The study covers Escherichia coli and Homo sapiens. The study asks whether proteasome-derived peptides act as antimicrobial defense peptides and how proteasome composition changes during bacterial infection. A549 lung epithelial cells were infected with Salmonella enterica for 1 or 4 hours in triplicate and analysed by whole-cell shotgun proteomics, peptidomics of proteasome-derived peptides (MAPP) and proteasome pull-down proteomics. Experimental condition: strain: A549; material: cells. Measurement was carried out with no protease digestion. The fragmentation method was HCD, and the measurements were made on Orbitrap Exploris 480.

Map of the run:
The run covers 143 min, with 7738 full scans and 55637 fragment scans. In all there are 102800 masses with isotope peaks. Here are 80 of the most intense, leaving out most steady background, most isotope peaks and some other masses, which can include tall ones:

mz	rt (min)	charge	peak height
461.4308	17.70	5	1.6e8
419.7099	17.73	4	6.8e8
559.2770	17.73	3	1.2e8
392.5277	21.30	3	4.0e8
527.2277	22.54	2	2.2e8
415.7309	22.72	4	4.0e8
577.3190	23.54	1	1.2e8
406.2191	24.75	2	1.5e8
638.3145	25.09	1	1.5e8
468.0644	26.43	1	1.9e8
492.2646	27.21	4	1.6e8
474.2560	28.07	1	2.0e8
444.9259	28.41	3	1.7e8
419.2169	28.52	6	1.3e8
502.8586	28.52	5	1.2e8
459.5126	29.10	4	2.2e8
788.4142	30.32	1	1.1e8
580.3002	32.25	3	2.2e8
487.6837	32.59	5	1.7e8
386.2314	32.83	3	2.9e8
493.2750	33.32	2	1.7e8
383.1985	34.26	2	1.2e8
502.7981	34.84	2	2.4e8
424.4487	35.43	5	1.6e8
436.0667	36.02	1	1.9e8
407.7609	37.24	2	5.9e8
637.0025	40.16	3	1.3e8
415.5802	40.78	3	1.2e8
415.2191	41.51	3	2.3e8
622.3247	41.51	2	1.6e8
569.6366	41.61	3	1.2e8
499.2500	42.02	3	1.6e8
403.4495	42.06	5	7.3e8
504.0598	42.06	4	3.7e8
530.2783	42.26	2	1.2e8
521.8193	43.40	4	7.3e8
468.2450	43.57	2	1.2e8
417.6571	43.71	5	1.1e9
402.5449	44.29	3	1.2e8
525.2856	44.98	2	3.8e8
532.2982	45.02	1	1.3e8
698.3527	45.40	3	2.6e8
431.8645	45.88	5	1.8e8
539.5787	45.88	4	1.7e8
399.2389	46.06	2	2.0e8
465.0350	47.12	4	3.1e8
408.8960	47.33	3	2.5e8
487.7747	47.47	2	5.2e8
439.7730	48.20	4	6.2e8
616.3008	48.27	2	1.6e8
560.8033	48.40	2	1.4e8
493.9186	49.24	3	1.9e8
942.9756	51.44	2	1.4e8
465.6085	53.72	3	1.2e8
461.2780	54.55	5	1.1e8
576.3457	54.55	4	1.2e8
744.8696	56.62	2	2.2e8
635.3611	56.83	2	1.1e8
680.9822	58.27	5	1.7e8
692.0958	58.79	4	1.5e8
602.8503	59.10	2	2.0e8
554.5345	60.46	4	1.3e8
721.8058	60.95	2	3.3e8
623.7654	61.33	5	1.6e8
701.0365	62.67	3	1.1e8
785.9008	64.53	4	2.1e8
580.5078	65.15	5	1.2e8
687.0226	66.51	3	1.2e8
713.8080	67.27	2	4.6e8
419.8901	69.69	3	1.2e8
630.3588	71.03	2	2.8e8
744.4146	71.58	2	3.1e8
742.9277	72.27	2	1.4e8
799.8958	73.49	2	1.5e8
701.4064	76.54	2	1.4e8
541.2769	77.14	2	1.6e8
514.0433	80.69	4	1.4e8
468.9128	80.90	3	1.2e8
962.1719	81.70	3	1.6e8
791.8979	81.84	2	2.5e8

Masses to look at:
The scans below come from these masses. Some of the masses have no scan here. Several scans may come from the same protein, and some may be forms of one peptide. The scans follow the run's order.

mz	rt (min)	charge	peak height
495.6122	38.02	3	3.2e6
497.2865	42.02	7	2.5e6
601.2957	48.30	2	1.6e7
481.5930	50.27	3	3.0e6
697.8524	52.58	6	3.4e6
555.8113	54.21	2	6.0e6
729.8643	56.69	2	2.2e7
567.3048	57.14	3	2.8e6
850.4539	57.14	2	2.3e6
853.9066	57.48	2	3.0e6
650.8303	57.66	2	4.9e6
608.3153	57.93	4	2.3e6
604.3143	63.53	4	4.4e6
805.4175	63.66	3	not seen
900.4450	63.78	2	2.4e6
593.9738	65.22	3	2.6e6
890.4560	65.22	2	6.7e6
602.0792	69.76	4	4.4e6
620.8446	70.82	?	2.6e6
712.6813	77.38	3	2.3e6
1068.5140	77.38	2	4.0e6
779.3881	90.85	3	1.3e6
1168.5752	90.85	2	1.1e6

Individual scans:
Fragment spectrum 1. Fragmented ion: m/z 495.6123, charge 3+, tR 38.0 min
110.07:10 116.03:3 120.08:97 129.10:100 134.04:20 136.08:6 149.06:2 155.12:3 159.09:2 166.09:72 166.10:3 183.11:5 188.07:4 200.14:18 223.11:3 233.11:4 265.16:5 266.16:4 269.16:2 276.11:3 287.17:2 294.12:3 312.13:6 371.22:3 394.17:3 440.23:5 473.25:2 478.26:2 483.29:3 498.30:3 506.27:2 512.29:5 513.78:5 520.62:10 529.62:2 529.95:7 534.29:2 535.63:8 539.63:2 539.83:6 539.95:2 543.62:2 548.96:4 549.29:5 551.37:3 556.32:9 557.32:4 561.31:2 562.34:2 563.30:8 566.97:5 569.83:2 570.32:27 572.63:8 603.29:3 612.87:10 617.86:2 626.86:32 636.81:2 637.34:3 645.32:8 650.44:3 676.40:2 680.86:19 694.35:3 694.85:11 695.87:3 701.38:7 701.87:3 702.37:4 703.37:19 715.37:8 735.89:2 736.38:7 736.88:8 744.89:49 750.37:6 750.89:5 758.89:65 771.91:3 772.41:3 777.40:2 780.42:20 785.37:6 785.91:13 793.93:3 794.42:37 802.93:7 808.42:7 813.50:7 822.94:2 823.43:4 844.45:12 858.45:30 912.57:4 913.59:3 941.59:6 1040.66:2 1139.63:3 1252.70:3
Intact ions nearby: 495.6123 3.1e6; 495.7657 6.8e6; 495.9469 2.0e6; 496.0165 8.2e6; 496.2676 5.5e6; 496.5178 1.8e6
Putative peptide: SSHKYVPRAILVD
Chance of being right: 0.90
Source protein: Tubulin beta-3 chain (TUBB3, Q13509)
Fragment assignments: {"b11++": 626.86, "b10++": 570.32, "y1+": 134.04, "imm(H)": 110.07, "b3+": 312.13, "imm(Y)": 136.08, "b9++": 513.78, "b4+": 440.23, "y2+": 233.11, "b10+": 1139.63, "b3-H2O+": 294.12, "y1-H2O+": 116.03, "b5+": 603.29, "b12++": 676.40, "b11-H2O++": 617.86, "b8++": 478.26}

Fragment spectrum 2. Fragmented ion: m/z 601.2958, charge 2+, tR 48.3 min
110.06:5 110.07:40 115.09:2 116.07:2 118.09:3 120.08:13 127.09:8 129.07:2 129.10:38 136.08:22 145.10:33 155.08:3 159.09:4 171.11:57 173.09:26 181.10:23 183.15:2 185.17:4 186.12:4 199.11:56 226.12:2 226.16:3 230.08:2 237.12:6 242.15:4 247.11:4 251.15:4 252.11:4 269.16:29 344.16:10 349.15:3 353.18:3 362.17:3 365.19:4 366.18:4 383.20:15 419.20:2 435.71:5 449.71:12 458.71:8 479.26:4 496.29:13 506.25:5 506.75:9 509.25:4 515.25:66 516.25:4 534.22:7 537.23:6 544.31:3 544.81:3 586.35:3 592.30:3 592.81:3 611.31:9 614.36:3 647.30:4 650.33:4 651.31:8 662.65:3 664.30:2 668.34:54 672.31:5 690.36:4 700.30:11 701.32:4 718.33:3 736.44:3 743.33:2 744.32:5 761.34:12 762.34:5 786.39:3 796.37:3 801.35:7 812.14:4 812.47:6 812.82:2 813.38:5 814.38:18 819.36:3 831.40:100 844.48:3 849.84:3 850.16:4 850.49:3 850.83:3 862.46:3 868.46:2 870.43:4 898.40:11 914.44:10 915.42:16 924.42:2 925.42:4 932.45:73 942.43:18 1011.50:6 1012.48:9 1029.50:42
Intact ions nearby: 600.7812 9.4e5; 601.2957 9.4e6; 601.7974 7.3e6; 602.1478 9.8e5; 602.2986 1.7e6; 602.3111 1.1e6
Putative peptide: ATPTYGDLNHL
Chance of being right: 0.99
Source protein: Tubulin beta-3 chain (TUBB3, Q13509)
Fragment assignments: {"y7+": 831.40, "y8+": 932.45, "y9++": 515.25, "int TP-CO": 171.11, "int TP": 199.11, "y6+": 668.34, "y9+": 1029.50, "imm(H)": 110.07, "a2+": 145.10, "y2+": 269.16, "b2+": 173.09, "int TP-H2O": 181.10, "imm(Y)": 136.08, "y7-NH3+": 814.38, "b9-H2O+": 915.42, "y3+": 383.20, "y4+": 496.29, "int PTY-H2O": 344.16, "y8-H2O+": 914.44, "y9-NH3+": 1012.48, "y5+": 611.31, "y9-NH3++": 506.75, "y6-NH3+": 651.31, "int PTYGD": 534.22, "y9-H2O+": 1011.50, "y9-H2O++": 506.25, "y7-H2O+": 813.38, "y4-NH3+": 479.26, "int PTYGDL": 647.30, "int NH": 252.11, "a3+": 242.15, "y3-H2O+": 365.19, "y6-H2O+": 650.33, "b5-H2O+": 516.25, "y2-H2O+": 251.15, "y3-NH3+": 366.18, "b4-H2O+": 353.18, "int PTY": 362.17, "b2-H2O+": 155.08, "int PTYG": 419.20}

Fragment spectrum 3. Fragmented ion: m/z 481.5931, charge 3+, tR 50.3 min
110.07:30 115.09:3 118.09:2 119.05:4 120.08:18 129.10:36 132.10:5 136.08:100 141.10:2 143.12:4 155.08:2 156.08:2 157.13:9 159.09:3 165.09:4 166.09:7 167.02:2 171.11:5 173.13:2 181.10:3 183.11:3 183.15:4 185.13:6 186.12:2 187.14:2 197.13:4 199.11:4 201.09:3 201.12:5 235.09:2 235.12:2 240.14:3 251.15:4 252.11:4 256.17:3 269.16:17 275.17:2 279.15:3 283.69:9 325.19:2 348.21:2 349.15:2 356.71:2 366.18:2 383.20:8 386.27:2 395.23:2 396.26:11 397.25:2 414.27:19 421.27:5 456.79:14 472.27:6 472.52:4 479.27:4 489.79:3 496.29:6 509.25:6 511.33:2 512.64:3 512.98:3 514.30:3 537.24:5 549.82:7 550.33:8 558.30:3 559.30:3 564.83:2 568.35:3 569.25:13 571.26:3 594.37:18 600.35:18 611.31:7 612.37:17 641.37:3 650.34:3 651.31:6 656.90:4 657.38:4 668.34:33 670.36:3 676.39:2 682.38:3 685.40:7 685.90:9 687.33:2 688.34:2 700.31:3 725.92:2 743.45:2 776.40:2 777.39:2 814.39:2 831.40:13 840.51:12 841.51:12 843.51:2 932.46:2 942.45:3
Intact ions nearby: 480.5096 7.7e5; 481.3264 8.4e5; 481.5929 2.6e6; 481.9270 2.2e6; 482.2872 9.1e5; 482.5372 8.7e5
Compared with scan 2, the neutral mass is about 241.18 Da heavier. The peaks in common include that scan's y2+, y3+, y4+, y5+, y6+ and y7+. Moved by the same mass: that scan's b2+ to 414.27 (b4+ here).
Putative peptide: KLATPTYGDLNHL
Chance of being right: 0.99
Source protein: Tubulin beta-3 chain (TUBB3, Q13509)
Fragment assignments: {"imm(Y)": 136.08, "y6+": 668.34, "imm(H)": 110.07, "b4+": 414.27, "b6-H2O+": 594.37, "b6+": 612.37, "y2+": 269.16, "y7+": 831.40, "b4-H2O+": 396.26, "int LA-CO": 157.13, "y3+": 383.20, "y5+": 611.31, "int LA": 185.13, "y6-NH3+": 651.31, "y4+": 496.29, "y1+": 132.10, "int TP-CO": 171.11, "int TP": 199.11, "y2-H2O+": 251.15, "int NH": 252.11, "y4-NH3+": 479.27, "int TP-H2O": 181.10, "b5++": 256.17, "y4-NH3++": 240.14, "y3-NH3+": 366.18, "a4+": 386.27, "b4-NH3+": 397.25, "b5+": 511.33}

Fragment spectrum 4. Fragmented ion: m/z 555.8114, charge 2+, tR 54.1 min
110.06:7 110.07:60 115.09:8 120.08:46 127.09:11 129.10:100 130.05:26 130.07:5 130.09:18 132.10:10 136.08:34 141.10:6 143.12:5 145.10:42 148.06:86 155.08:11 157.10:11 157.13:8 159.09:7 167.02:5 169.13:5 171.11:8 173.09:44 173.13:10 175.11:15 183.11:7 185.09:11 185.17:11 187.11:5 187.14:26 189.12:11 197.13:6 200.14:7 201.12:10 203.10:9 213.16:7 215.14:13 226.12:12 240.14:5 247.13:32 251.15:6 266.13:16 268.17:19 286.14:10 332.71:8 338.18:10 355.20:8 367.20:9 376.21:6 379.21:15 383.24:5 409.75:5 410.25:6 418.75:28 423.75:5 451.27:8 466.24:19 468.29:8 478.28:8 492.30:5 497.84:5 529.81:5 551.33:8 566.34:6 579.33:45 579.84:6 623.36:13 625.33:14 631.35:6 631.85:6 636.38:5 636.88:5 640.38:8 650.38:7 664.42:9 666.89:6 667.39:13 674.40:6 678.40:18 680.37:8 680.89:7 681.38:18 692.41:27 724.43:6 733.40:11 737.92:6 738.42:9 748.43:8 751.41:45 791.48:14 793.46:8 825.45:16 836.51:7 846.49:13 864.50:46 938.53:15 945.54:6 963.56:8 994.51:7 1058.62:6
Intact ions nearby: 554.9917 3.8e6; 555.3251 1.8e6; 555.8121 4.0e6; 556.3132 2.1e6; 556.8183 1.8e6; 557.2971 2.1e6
Putative peptide: ATLSIHQLVE
Chance of being right: 0.99
Source protein: Tubulin beta-3 chain (TUBB3, Q13509)
Fragment assignments: {"y1+": 148.06, "imm(H)": 110.07, "b8+": 864.50, "b7+": 751.41, "b2+": 173.09, "a2+": 145.10, "y2+": 247.13, "y1-H2O+": 130.05, "b3-H2O+": 268.17, "int SIHQ": 466.24, "y7+": 825.45, "y8+": 938.53, "int IHQ": 379.21, "y5+": 625.33, "b6+": 623.36, "b8-H2O+": 846.49, "b7-H2O+": 733.40, "b2-H2O+": 155.08, "int SIH": 338.18, "y6+": 738.42, "b7-H2O++": 367.20, "b9+": 963.56, "int LSIH": 451.27, "b4-H2O+": 355.20, "int HQLV": 478.28, "a8+": 836.51, "b7++": 376.21, "b8-H2O++": 423.75, "int IHQL": 492.30}

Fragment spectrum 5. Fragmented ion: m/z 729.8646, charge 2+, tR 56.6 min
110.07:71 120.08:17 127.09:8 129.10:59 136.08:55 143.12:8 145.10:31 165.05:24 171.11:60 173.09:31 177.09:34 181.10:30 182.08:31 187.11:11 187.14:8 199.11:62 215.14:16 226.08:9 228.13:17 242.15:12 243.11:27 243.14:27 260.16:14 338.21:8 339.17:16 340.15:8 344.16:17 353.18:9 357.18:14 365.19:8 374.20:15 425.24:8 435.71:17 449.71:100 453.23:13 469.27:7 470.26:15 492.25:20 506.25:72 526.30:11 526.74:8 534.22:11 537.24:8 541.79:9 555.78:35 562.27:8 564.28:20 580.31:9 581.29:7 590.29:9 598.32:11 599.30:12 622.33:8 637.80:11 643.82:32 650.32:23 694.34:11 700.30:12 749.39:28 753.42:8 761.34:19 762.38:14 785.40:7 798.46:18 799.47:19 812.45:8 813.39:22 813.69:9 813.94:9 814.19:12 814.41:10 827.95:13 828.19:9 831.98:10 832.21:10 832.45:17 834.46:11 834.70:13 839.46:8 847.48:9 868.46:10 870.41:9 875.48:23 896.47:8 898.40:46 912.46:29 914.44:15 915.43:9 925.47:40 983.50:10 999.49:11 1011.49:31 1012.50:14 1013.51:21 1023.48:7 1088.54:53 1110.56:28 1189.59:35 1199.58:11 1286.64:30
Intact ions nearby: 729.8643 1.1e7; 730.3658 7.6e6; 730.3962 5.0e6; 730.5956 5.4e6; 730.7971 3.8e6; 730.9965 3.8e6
Compared with scan 2, the neutral mass is about 257.14 Da heavier. Recurring here: scan 2's b2+. Moved by the same mass: scan 2's y2+ to 526.30 (y5+ here), y4+ to 753.42 (y7+ here), y5+ to 868.46 (y8+ here), y6+ to 925.47 (y9+ here), y7+ to 1088.54 (y10+ here).
Putative peptide: ATPTYGDLNHLVSA
Chance of being right: 0.99
Source protein: Tubulin beta-3 chain (TUBB3, Q13509)
Fragment assignments: {"imm(H)": 110.07, "imm(Y)": 136.08, "y10+": 1088.54, "y9+": 925.47, "y11+": 1189.59, "y2+": 177.09, "y12++": 643.82, "a2+": 145.10, "b2+": 173.09, "y12+": 1286.64, "a3+": 242.15, "y5+": 526.30, "y13++": 694.34, "y8+": 868.46, "b9-H2O+": 915.43, "b4-H2O+": 353.18, "b10-H2O++": 526.74, "y7+": 753.42, "y6-H2O+": 622.33, "int LNH": 365.19}

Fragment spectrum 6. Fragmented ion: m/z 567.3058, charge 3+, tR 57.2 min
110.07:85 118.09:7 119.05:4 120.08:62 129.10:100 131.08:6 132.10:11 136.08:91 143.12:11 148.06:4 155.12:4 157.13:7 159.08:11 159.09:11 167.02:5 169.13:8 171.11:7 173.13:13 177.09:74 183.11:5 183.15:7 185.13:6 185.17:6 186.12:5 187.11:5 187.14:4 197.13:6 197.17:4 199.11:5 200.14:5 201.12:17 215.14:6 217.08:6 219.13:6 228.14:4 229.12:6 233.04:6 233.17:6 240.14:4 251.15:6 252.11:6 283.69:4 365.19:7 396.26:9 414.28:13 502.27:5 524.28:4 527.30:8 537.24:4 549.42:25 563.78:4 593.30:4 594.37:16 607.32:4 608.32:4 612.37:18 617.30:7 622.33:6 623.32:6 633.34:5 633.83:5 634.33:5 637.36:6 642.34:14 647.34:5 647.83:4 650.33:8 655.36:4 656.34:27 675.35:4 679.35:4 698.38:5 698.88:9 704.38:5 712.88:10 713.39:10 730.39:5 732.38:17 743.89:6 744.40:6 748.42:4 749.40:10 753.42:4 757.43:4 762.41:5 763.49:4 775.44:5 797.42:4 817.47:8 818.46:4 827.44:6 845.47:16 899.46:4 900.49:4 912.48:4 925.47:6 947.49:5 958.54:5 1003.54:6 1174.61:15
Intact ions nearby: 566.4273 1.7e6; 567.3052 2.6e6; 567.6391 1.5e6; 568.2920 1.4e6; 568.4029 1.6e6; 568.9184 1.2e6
Compared with scan 5, this peptide measures about 241.18 Da heavier. The peaks in common include that scan's y2+, y7+ and y9+. Shifted by that mass: scan 5's b2+ to 414.28 (b4+ here).
Putative peptide: KLATPTYGDLNHLVSA
Chance of being right: 0.99
Source protein: Tubulin beta-3 chain (TUBB3, Q13509)
Fragment assignments: {"imm(Y)": 136.08, "imm(H)": 110.07, "y2+": 177.09, "b12++": 656.34, "b6+": 612.37, "b6-H2O+": 594.37, "b11+": 1174.61, "b4+": 414.28, "y2-H2O+": 159.08, "b13++ isotope": 713.39, "b13++": 712.88, "b4-H2O+": 396.26, "y9+": 925.47, "y6-H2O+": 622.33, "b12-H2O++": 647.34, "b9+": 947.49, "b7+": 775.44, "b14++": 762.41, "b12-NH3++": 647.83, "b15-NH3++": 797.42, "y7+": 753.42}

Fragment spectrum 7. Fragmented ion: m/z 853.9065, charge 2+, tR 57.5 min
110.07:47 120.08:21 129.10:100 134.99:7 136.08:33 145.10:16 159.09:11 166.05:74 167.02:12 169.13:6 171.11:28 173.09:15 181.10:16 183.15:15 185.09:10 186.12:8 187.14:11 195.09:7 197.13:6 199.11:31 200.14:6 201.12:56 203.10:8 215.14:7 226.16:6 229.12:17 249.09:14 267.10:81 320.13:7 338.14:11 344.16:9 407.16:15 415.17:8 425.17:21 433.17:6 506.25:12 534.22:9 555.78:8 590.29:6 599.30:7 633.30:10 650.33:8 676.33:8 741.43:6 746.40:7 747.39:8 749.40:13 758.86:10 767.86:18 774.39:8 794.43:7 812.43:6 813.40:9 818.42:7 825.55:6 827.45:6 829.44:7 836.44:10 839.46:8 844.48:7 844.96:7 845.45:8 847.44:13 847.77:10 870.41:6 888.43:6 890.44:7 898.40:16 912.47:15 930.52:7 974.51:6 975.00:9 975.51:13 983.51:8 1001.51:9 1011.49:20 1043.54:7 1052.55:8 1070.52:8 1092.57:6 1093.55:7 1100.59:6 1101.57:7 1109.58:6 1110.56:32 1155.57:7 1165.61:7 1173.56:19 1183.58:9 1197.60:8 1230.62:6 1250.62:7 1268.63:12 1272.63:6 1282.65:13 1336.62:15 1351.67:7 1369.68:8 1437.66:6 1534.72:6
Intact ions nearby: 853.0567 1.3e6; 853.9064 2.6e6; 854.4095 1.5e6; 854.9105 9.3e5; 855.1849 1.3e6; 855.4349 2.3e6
Compared with scan 5, the neutral mass is about 248.08 Da heavier. The peaks in common include scan 5's b2+. Moved by the same mass: scan 5's y2+ to 425.17 (y4+ here), y5+ to 774.39 (y7+ here), y7+ to 1001.51 (y9+ here), y9+ to 1173.56 (y11+ here), y10+ to 1336.62 (y12+ here).
Putative peptide: ATPTYGDLNHLVSATM(ox)
Chance of being right: 0.99
Source protein: Tubulin beta-3 chain (TUBB3, Q13509)
Fragment assignments: {"y2+": 267.10, "y1+": 166.05, "imm(H)": 110.07, "imm(Y)": 136.08, "y4+": 425.17, "y11+": 1173.56, "y14++": 767.86, "a2+": 145.10, "y12+": 1336.62, "y4-H2O+": 407.16, "b2+": 173.09, "y2-H2O+": 249.09, "b12+": 1282.65, "y3+": 338.14, "y14-H2O++": 758.86, "b11+": 1183.58, "y9+": 1001.51, "int PTYGD": 534.22, "y7+": 774.39, "b13+": 1369.68, "y2-CH4SO+": 203.10, "b13-H2O++": 676.33, "y9-H2O+": 983.51, "y3-H2O+": 320.13, "b13-H2O+": 1351.67, "y8+": 888.43, "y8-H2O+": 870.41, "y12-CH4SO+": 1272.63, "y13+": 1437.66, "y14+": 1534.72}

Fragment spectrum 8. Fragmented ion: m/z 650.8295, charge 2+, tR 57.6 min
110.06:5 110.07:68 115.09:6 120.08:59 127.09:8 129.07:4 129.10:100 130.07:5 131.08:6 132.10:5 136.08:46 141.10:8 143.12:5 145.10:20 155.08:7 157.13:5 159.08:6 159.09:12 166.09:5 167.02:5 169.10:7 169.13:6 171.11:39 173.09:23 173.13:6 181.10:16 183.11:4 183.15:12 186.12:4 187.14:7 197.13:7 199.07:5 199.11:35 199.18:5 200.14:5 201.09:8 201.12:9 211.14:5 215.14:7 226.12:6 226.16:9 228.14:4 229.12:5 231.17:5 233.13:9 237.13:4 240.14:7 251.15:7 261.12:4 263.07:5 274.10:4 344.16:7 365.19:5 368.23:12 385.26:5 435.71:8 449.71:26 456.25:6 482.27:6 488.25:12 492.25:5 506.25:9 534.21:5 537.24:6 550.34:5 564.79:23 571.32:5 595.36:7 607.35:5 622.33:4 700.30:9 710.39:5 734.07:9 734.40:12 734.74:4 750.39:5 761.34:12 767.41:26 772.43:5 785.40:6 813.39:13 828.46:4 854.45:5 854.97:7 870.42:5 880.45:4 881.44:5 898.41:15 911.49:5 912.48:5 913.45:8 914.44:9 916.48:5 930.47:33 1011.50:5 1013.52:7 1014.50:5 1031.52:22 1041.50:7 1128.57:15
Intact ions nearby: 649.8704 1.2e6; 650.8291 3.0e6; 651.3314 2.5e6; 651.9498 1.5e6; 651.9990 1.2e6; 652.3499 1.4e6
Against scan 2, the neutral mass is about 99.07 Da heavier. Recurring here: scan 2's b2+. Shifted by that mass: that scan's y2+ to 368.23 (y3+ here), y3+ to 482.27 (y4+ here), y4+ to 595.36 (y5+ here), y5+ to 710.39 (y6+ here), y6+ to 767.41 (y7+ here).
Putative peptide: ATPTYGDLNHLV
Chance of being right: 0.99
Source protein: Tubulin beta-3 chain (TUBB3, Q13509)
Fragment assignments: {"imm(H)": 110.07, "imm(Y)": 136.08, "y8+": 930.47, "y7+": 767.41, "y10++": 564.79, "b2+": 173.09, "y9+": 1031.52, "a2+": 145.10, "y10+": 1128.57, "y3+": 368.23, "b2-H2O+": 155.08, "y5+": 595.36, "y4+": 482.27, "y9-NH3+": 1014.50, "y6+": 710.39, "y2+": 231.17, "int LNH": 365.19}

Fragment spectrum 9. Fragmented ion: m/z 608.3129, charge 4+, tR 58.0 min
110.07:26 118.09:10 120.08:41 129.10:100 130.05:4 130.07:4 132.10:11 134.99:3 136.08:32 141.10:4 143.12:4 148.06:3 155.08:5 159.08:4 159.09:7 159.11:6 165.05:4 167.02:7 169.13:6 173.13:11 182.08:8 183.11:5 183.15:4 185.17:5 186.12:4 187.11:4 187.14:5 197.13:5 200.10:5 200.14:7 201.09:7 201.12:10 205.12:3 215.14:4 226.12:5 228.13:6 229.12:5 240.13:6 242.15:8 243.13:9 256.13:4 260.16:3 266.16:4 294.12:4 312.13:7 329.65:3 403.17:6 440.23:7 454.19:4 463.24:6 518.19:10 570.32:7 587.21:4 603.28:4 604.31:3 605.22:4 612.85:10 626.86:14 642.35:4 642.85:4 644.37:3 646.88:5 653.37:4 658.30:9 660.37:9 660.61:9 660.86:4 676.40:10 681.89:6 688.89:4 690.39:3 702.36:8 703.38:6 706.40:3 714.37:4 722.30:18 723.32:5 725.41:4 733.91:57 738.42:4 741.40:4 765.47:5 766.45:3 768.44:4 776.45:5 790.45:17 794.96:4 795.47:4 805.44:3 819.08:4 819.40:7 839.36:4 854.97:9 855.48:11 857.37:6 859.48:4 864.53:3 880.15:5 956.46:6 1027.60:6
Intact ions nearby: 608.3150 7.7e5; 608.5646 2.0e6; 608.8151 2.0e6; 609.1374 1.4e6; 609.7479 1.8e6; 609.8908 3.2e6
Against scan 1, this peptide measures about 945.41 Da heavier. The peaks in common include that scan's b3+, b4+, b5+, b10++, b11++ and b12++.
Putative peptide: SSHKYVPRAILVDLEPGTM(ox)DSV
Chance of being right: 0.98
Source protein: Tubulin beta-3 chain (TUBB3, Q13509)
Fragment assignments: {"b13++": 733.91, "imm(Y)": 136.08, "imm(H)": 110.07, "y7+": 722.30, "b14++": 790.45, "b11++": 626.86, "b15++ isotope": 855.48, "y1+": 118.09, "b12++": 676.40, "int PGTM(ox)D": 518.19, "b15++": 854.97, "y7-CH4SO+": 658.30, "b6+": 702.36, "b4+": 440.23, "b3+": 312.13, "b10++": 570.32, "int PGTM(ox)": 403.17, "b5+": 603.28, "b3-H2O+": 294.12, "y2-H2O+": 187.11, "int PGTM(ox)DS": 605.22, "int PGT": 256.13, "y2+": 205.12}

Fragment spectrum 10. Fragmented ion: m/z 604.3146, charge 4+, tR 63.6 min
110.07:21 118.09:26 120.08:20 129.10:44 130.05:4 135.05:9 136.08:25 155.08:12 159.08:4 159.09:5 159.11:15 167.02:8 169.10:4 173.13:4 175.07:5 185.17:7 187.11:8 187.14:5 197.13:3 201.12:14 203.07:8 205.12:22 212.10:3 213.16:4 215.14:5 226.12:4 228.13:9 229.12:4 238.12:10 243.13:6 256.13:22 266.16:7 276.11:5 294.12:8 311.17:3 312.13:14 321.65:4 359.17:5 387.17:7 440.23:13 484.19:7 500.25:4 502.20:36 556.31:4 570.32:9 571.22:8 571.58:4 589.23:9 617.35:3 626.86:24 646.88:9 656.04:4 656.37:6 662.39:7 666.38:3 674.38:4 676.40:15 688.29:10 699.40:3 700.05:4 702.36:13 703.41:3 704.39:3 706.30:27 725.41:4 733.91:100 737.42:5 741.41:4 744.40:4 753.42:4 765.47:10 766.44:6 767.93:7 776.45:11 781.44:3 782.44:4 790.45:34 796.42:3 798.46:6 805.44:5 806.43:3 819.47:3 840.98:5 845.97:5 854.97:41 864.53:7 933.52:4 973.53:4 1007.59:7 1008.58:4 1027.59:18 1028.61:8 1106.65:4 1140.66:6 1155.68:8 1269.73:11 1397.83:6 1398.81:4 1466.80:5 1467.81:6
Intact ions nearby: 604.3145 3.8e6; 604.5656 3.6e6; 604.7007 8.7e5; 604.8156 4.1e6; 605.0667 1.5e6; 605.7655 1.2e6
Relative to scan 9, the neutral mass is about 15.99 Da lighter. Recurring here: that scan's b10++, b11++, b12++, b13++, b14++, b15++, y1+ and y2+. Shifted by that mass: that scan's y7+ to 706.30.
Putative peptide: SSHKYVPRAILVDLEPGTMDSV
Chance of being right: 0.99
Source protein: Tubulin beta-3 chain (TUBB3, Q13509)
Fragment assignments: {"b13++": 733.91, "b15++": 854.97, "int PGTMD": 502.20, "b14++": 790.45, "y7+": 706.30, "y1+": 118.09, "imm(Y)": 136.08, "b11++": 626.86, "int PGT": 256.13, "y2+": 205.12, "imm(H)": 110.07, "b12++": 676.40, "int DL-CO": 201.12, "b3+": 312.13, "b4+": 440.23, "b6+": 702.36, "int PG": 155.08, "y7-H2O+": 688.29, "int PGT-H2O": 238.12, "b10++": 570.32, "int PGTMDS": 589.23, "y2-H2O+": 187.11, "int DS": 203.07, "b3-H2O+": 294.12, "int HK": 266.16, "int LV-CO": 185.17, "int PGTM": 387.17, "int LE": 243.13, "b13+ isotope": 1467.81, "b13+": 1466.80, "b15-H2O++": 845.97, "int LE-CO": 215.14, "b2+": 175.07, "int DL": 229.12, "int LV": 213.16, "int GT": 159.08, "b18-H2O++": 973.53, "b4-NH3++": 212.10, "b14-H2O++": 781.44, "int VP": 197.13}

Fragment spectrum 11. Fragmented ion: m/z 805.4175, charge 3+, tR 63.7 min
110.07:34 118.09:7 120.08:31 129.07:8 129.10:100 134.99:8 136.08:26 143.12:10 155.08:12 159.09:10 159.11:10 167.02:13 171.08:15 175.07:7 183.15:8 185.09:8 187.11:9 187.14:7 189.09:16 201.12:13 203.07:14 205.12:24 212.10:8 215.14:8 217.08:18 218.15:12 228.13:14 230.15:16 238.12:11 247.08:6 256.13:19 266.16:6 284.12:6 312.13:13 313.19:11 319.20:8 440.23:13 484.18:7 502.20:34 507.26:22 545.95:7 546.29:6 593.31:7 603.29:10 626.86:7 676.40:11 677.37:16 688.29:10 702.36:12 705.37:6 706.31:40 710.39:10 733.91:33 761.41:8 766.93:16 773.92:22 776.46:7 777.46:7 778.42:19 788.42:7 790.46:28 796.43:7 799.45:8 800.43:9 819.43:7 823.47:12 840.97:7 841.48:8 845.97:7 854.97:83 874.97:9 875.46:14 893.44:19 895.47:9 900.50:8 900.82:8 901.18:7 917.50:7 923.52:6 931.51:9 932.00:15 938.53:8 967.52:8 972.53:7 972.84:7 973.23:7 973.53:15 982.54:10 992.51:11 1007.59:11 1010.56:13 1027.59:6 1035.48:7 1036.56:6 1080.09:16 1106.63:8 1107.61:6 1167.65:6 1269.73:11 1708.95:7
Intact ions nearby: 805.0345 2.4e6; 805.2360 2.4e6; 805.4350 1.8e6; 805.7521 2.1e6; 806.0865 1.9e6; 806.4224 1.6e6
The same neutral mass as scan 10, in a different charge state and at about the same time. The peaks in common include that scan's b11++, b12++, b13++, b14++, b15++, y1+, y2+ and y7+.
Putative peptide: SSHKYVPRAILVDLEPGTMDSV
Chance of being right: 0.99
Source protein: Tubulin beta-3 chain (TUBB3, Q13509)
Fragment assignments: {"b15++": 854.97, "y7+": 706.31, "imm(H)": 110.07, "int PGTMD": 502.20, "b13++": 733.91, "b14++": 790.46, "imm(Y)": 136.08, "y2+": 205.12, "int PGT": 256.13, "b18-H2O++": 973.53, "b17++": 932.00, "b3+": 312.13, "b4+": 440.23, "b6+": 702.36, "int PGT-H2O": 238.12, "b12++": 676.40, "b18++": 982.54, "y7-H2O+": 688.29, "b5+": 603.29, "y2-H2O+": 187.11, "b4-NH3++": 212.10, "b15-H2O++": 845.97, "b11++": 626.86, "b2+": 175.07, "b15+": 1708.95, "y1+": 118.09, "int EPG": 284.12}

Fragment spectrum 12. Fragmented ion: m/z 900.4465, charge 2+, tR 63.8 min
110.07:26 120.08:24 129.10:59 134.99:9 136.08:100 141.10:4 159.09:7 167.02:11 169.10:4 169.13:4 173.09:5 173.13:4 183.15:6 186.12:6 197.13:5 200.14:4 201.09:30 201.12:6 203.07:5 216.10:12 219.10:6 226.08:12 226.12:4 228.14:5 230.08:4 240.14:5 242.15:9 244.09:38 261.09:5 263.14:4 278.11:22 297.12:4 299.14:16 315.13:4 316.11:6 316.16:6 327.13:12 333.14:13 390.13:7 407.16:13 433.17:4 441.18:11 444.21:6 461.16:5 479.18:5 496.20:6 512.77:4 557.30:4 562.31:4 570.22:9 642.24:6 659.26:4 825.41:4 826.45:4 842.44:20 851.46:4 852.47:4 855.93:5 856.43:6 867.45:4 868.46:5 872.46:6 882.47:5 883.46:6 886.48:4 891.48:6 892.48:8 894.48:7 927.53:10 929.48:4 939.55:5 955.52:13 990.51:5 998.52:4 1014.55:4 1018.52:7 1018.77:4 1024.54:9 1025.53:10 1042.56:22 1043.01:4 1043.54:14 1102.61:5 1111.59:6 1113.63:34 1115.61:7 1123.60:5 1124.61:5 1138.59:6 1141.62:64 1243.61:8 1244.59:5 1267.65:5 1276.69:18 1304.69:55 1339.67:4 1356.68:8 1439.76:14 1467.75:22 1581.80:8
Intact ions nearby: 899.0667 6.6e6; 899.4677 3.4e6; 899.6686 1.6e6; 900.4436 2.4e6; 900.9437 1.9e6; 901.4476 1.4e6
Putative peptide: SDLQLERISVYYNEA
Chance of being right: 0.99
Source protein: Tubulin beta-3 chain (TUBB3, Q13509)
Fragment assignments: {"imm(Y)": 136.08, "b10+": 1141.62, "b11+": 1304.69, "int NE": 244.09, "a10+": 1113.63, "y2-H2O+": 201.09, "b12+": 1467.75, "b9+": 1042.56, "int YN": 278.11, "b7+": 842.44, "a11+": 1276.69, "int YY-CO": 299.14, "a12+": 1439.76, "int YNE": 407.16, "y3+": 333.14, "b8+": 955.52, "int YY": 327.13, "int NE-CO": 216.10, "int NE-H2O": 226.08, "int YYN": 441.18, "b9-NH3+": 1025.53, "a8+": 927.53, "int LQ": 242.15, "b9-H2O+": 1024.54, "int YYNE": 570.22, "y11+": 1356.68, "b13+": 1581.80, "y10+": 1243.61, "b3+": 316.16, "b14++ isotope": 856.43, "y2+": 219.10, "y5-NH3+": 642.24, "int IS": 201.12, "y4+": 496.20, "b4+": 444.21, "y4-NH3+": 479.18, "b10-NH3+": 1124.61, "b2+": 203.07, "b14++": 855.93, "b10-H2O+": 1123.60, "y11-NH3+": 1339.67, "b10-H2O++": 562.31, "b9-H2O++": 512.77, "b5+": 557.30, "y3-H2O+": 315.13, "b7-NH3+": 825.41, "int IS-CO": 173.13, "int VY": 263.14}

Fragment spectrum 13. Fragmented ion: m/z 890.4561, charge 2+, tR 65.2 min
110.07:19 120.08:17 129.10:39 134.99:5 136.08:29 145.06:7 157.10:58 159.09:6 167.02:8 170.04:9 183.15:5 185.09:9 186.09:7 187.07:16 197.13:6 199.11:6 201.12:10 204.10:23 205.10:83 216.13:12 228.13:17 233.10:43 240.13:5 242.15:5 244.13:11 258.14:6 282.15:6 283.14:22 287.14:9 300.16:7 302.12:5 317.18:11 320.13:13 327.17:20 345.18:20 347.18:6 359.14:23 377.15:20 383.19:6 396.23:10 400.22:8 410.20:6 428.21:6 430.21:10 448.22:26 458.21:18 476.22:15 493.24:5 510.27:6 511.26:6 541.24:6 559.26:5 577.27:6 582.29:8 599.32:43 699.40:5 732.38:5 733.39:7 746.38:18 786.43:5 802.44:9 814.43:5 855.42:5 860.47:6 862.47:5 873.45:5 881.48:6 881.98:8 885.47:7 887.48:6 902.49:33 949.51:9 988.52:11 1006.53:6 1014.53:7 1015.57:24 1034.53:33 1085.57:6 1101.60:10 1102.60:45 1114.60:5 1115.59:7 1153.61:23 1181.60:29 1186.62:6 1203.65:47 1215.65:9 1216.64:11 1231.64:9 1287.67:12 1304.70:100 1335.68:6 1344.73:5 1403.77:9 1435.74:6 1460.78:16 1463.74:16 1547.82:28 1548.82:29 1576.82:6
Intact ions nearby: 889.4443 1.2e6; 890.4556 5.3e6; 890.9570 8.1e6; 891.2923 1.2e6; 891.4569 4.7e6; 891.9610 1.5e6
Putative peptide: TMSGVTTSLRFPGQLNA
Chance of being right: 0.99
Source protein: Tubulin beta-3 chain (TUBB3, Q13509) (or a close relative)
Fragment assignments: {"y12+": 1304.70, "a2+": 205.10, "int GV": 157.10, "y11+": 1203.65, "y10+": 1102.60, "y6+": 599.32, "b2+": 233.10, "int GV-CO": 129.10, "y8+": 902.49, "b10+": 1034.53, "b11+": 1181.60, "a15+": 1548.82, "y15+": 1547.82, "a5+": 448.22, "y9+": 1015.57, "b4-H2O+": 359.14, "a11+": 1153.61, "y2+": 204.10, "int PGQ": 283.14, "int SGVT": 345.18, "b4+": 377.15, "y7+": 746.38, "b5-H2O+": 458.21, "int LN": 228.13, "imm(F)": 120.08, "y14+": 1460.78, "y2-NH3+": 187.07, "b14+": 1463.74, "b5+": 476.22, "b3+": 320.13, "y12-NH3+": 1287.67, "int SGV": 244.13, "y3+": 317.18, "int FPGQ": 430.21, "int VT": 201.12, "int PGQL": 396.23, "y13+": 1403.77, "y6-NH3+": 582.29, "y3-NH3+": 300.16, "int SG": 145.06, "y2-H2O+": 186.09, "int PGQLN": 510.27, "y4-NH3+": 428.21, "b15+": 1576.82, "b13+": 1335.68, "y11-NH3+": 1186.62, "y10-NH3+": 1085.57, "a14+": 1435.74, "int GVT": 258.14, "b6+": 577.27, "a10+": 1006.53, "b6-H2O+": 559.26, "int GVT-H2O": 240.13, "b14++": 732.38, "b3-H2O+": 302.12, "int QL": 242.15}

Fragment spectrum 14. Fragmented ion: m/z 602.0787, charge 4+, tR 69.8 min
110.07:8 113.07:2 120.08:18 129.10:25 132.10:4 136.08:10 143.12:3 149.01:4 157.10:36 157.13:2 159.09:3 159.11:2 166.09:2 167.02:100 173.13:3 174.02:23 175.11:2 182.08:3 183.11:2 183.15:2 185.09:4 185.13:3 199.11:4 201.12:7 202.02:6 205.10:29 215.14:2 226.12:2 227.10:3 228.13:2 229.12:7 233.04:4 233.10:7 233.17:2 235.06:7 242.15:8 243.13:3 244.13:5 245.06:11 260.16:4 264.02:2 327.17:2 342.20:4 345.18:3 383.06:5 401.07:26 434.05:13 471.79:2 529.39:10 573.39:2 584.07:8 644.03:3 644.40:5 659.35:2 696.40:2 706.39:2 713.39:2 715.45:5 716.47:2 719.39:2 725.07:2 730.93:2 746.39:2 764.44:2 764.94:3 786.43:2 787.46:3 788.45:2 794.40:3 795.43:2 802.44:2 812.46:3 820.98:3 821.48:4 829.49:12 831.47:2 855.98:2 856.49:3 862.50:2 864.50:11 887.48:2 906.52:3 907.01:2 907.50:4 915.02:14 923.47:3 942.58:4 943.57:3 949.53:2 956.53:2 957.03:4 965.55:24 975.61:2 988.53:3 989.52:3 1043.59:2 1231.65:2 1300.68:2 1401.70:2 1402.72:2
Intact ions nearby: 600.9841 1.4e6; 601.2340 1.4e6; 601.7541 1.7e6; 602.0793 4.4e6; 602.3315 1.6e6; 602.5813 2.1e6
Compared with scan 13, the neutral mass is about 625.39 Da heavier. The peaks in common include that scan's b2+. Shifted by that mass: scan 13's y2+ to 829.49 (y7+ here), y3+ to 942.58 (y8+ here).
Putative peptide: TMSGVTTSLRFPGQLNADLRKL
Chance of being right: 0.99
Source protein: Tubulin beta-3 chain (TUBB3, Q13509) (or a close relative)
Fragment assignments: {"a2+": 205.10, "y17++": 965.55, "imm(F)": 120.08, "y16++": 915.02, "y7+": 829.49, "y15++": 864.50, "y4+": 529.39, "b2+": 233.10, "y5+": 644.40, "y6+": 715.45, "int SGV": 244.13, "y17-NH3++": 957.03, "y1+": 132.10, "y8+": 942.58, "y14++ isotope": 821.48, "y14++": 820.98, "y17+++": 644.03, "y13++ isotope": 764.94, "y16-NH3++": 906.52, "y7-NH3+": 812.46, "int SGVT": 345.18, "y15-NH3++": 855.98, "int SGV-H2O": 226.12, "y13++": 764.44, "y20+++": 725.07, "p+++": 802.44, "y17-H2O++": 956.53, "y8++": 471.79, "y19++": 1043.59}

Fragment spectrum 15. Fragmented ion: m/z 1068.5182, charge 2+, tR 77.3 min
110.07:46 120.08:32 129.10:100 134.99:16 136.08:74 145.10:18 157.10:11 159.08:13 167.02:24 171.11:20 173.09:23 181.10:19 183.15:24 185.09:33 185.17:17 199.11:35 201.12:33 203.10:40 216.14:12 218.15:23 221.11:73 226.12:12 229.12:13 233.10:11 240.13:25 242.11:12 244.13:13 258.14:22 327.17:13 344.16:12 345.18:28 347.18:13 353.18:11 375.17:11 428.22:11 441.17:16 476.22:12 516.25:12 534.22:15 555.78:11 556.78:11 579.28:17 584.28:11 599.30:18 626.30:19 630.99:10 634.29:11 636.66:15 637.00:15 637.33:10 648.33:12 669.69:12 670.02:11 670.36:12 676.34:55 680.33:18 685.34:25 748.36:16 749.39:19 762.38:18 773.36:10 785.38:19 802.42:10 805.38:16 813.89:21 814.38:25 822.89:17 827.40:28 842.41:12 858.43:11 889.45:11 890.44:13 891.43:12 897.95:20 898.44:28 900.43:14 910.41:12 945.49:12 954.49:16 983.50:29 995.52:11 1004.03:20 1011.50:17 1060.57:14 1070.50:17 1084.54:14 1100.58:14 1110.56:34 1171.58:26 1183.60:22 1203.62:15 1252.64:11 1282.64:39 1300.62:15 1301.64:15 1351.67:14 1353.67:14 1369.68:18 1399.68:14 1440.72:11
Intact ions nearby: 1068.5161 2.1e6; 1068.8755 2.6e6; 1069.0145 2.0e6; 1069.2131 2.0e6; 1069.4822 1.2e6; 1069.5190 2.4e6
Compared with scan 7, the neutral mass is about 429.22 Da heavier. Recurring here: that scan's b2+, b11+, b12+ and b13+. Shifted by that mass: that scan's y7+ to 1203.62 (y12+ here).
Putative peptide: ATPTYGDLNHLVSATMSGVTT
Chance of being right: 0.90
Source protein: Tubulin beta-3 chain (TUBB3, Q13509)
Fragment assignments: {"imm(Y)": 136.08, "y2+": 221.11, "b13-H2O++": 676.34, "imm(H)": 110.07, "y2-H2O+": 203.10, "b12+": 1282.64, "int SGVT": 345.18, "b13++": 685.34, "int VSA-H2O": 240.13, "b2+": 173.09, "b11+": 1183.60, "int VSA": 258.14, "a2+": 145.10, "b15-H2O++": 762.38, "b13+": 1369.68, "b10+": 1070.50, "int PTYGD": 534.22, "y13-NH3+": 1300.62, "y12+": 1203.62, "b13-H2O+": 1351.67, "b18-NH3++": 900.43, "int SGV": 244.13, "b5-H2O+": 516.25, "int SGV-H2O": 226.12, "b4-H2O+": 353.18, "b14+": 1440.72, "int MSGV": 375.17}

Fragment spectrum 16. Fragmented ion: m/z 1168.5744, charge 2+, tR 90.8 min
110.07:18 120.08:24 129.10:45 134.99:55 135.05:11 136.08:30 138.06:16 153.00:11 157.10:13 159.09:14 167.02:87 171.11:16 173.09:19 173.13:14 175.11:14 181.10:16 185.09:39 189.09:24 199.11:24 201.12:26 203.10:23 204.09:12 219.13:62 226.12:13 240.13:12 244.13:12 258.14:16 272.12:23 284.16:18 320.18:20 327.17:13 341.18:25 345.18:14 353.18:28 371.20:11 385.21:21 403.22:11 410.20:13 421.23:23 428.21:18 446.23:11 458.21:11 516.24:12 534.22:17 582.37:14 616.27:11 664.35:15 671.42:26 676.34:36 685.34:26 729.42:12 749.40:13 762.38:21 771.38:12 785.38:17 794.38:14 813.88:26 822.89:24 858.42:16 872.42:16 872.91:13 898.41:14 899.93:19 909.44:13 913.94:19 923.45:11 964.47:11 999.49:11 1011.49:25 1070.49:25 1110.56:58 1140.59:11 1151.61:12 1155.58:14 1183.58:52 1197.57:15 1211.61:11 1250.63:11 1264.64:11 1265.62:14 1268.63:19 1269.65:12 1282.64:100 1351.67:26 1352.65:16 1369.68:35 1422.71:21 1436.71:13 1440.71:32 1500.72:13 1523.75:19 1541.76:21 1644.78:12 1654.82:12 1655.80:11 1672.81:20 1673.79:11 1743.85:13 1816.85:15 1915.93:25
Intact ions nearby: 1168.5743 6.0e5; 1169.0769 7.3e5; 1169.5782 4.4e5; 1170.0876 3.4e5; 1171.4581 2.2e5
Compared with scan 15, this peptide measures about 200.11 Da heavier. Shared peaks include scan 15's b2+, b10+, b11+, b12+, b13+, b13++ and b14+. Moved by the same mass: that scan's y2+ to 421.23 (y4+ here).
Putative peptide: ATPTYGDLNHLVSATMSGVTTSL
Chance of being right: 0.99
Source protein: Tubulin beta-3 chain (TUBB3, Q13509)
Fragment assignments: {"b12+": 1282.64, "y2+": 219.13, "b11+": 1183.58, "int GV-CO": 129.10, "int TT-H2O": 185.09, "b13-H2O++": 676.34, "b13+": 1369.68, "b14+": 1440.71, "imm(Y)": 136.08, "b4-H2O+": 353.18, "b13++": 685.34, "b13-H2O+": 1351.67, "y2-H2O+": 201.12, "b10+": 1070.49, "b19+": 1915.93, "int TS": 189.09, "int TP": 199.11, "y4+": 421.23, "int TT": 203.10, "b14-H2O+": 1422.71, "b15+": 1541.76, "b15-H2O++": 762.38, "b16+": 1672.81, "y3+": 320.18, "b2+": 173.09, "b15-H2O+": 1523.75, "b18-H2O++": 899.93, "imm(H)": 110.07, "int PTYGD": 534.22, "b13-NH3+": 1352.65, "int TP-H2O": 181.10, "int VSA": 258.14, "int TP-CO": 171.11, "b18+": 1816.85, "y7+": 664.35, "b12-NH3+": 1265.62, "int TT-CO": 175.11, "int SGVT": 345.18, "a11+": 1155.58, "int SGV-H2O": 226.12, "int GV": 157.10, "b15++": 771.38, "int SGV": 244.13, "b5-H2O+": 516.24, "int VSA-H2O": 240.13, "y4-H2O+": 403.22, "b4+": 371.20, "b12-H2O+": 1264.64}

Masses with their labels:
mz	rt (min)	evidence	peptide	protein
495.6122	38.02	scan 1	SSHKYVPRAILVD	TUBB3
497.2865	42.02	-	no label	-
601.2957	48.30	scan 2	ATPTYGDLNHL	TUBB3
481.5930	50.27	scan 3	KLATPTYGDLNHL	TUBB3
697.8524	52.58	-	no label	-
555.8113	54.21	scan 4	ATLSIHQLVE	TUBB3
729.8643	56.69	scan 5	ATPTYGDLNHLVSA	TUBB3
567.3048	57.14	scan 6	KLATPTYGDLNHLVSA	TUBB3
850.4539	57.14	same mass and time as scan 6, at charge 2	KLATPTYGDLNHLVSA	TUBB3
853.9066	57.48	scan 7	ATPTYGDLNHLVSATM(ox)	TUBB3
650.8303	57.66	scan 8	ATPTYGDLNHLV	TUBB3
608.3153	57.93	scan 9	SSHKYVPRAILVDLEPGTM(ox)DSV	TUBB3
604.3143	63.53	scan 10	SSHKYVPRAILVDLEPGTMDSV	TUBB3
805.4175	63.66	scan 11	SSHKYVPRAILVDLEPGTMDSV	TUBB3
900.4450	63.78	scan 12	SDLQLERISVYYNEA	TUBB3
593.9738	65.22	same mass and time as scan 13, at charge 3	TMSGVTTSLRFPGQLNA	TUBB3 (or a close relative)
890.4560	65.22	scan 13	TMSGVTTSLRFPGQLNA	TUBB3 (or a close relative)
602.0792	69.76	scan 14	TMSGVTTSLRFPGQLNADLRKL	TUBB3 (or a close relative)
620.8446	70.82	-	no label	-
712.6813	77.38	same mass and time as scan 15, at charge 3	ATPTYGDLNHLVSATMSGVTT	TUBB3
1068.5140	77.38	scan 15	ATPTYGDLNHLVSATMSGVTT	TUBB3
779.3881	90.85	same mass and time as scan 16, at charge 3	ATPTYGDLNHLVSATMSGVTTSL	TUBB3
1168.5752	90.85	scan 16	ATPTYGDLNHLVSATMSGVTTSL	TUBB3

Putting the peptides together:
- Scans 1, 2, 3, 4, 5, 6, 7, 8, 9, 10, 11, 12, 13, 14, 15 and 16: 14 peptides of Tubulin beta-3 chain (TUBB3, Q13509). These scans cover residues 40-76, 185-194 and 216-253 of its 450 residues. 2 of the peptides could also come from a close relative.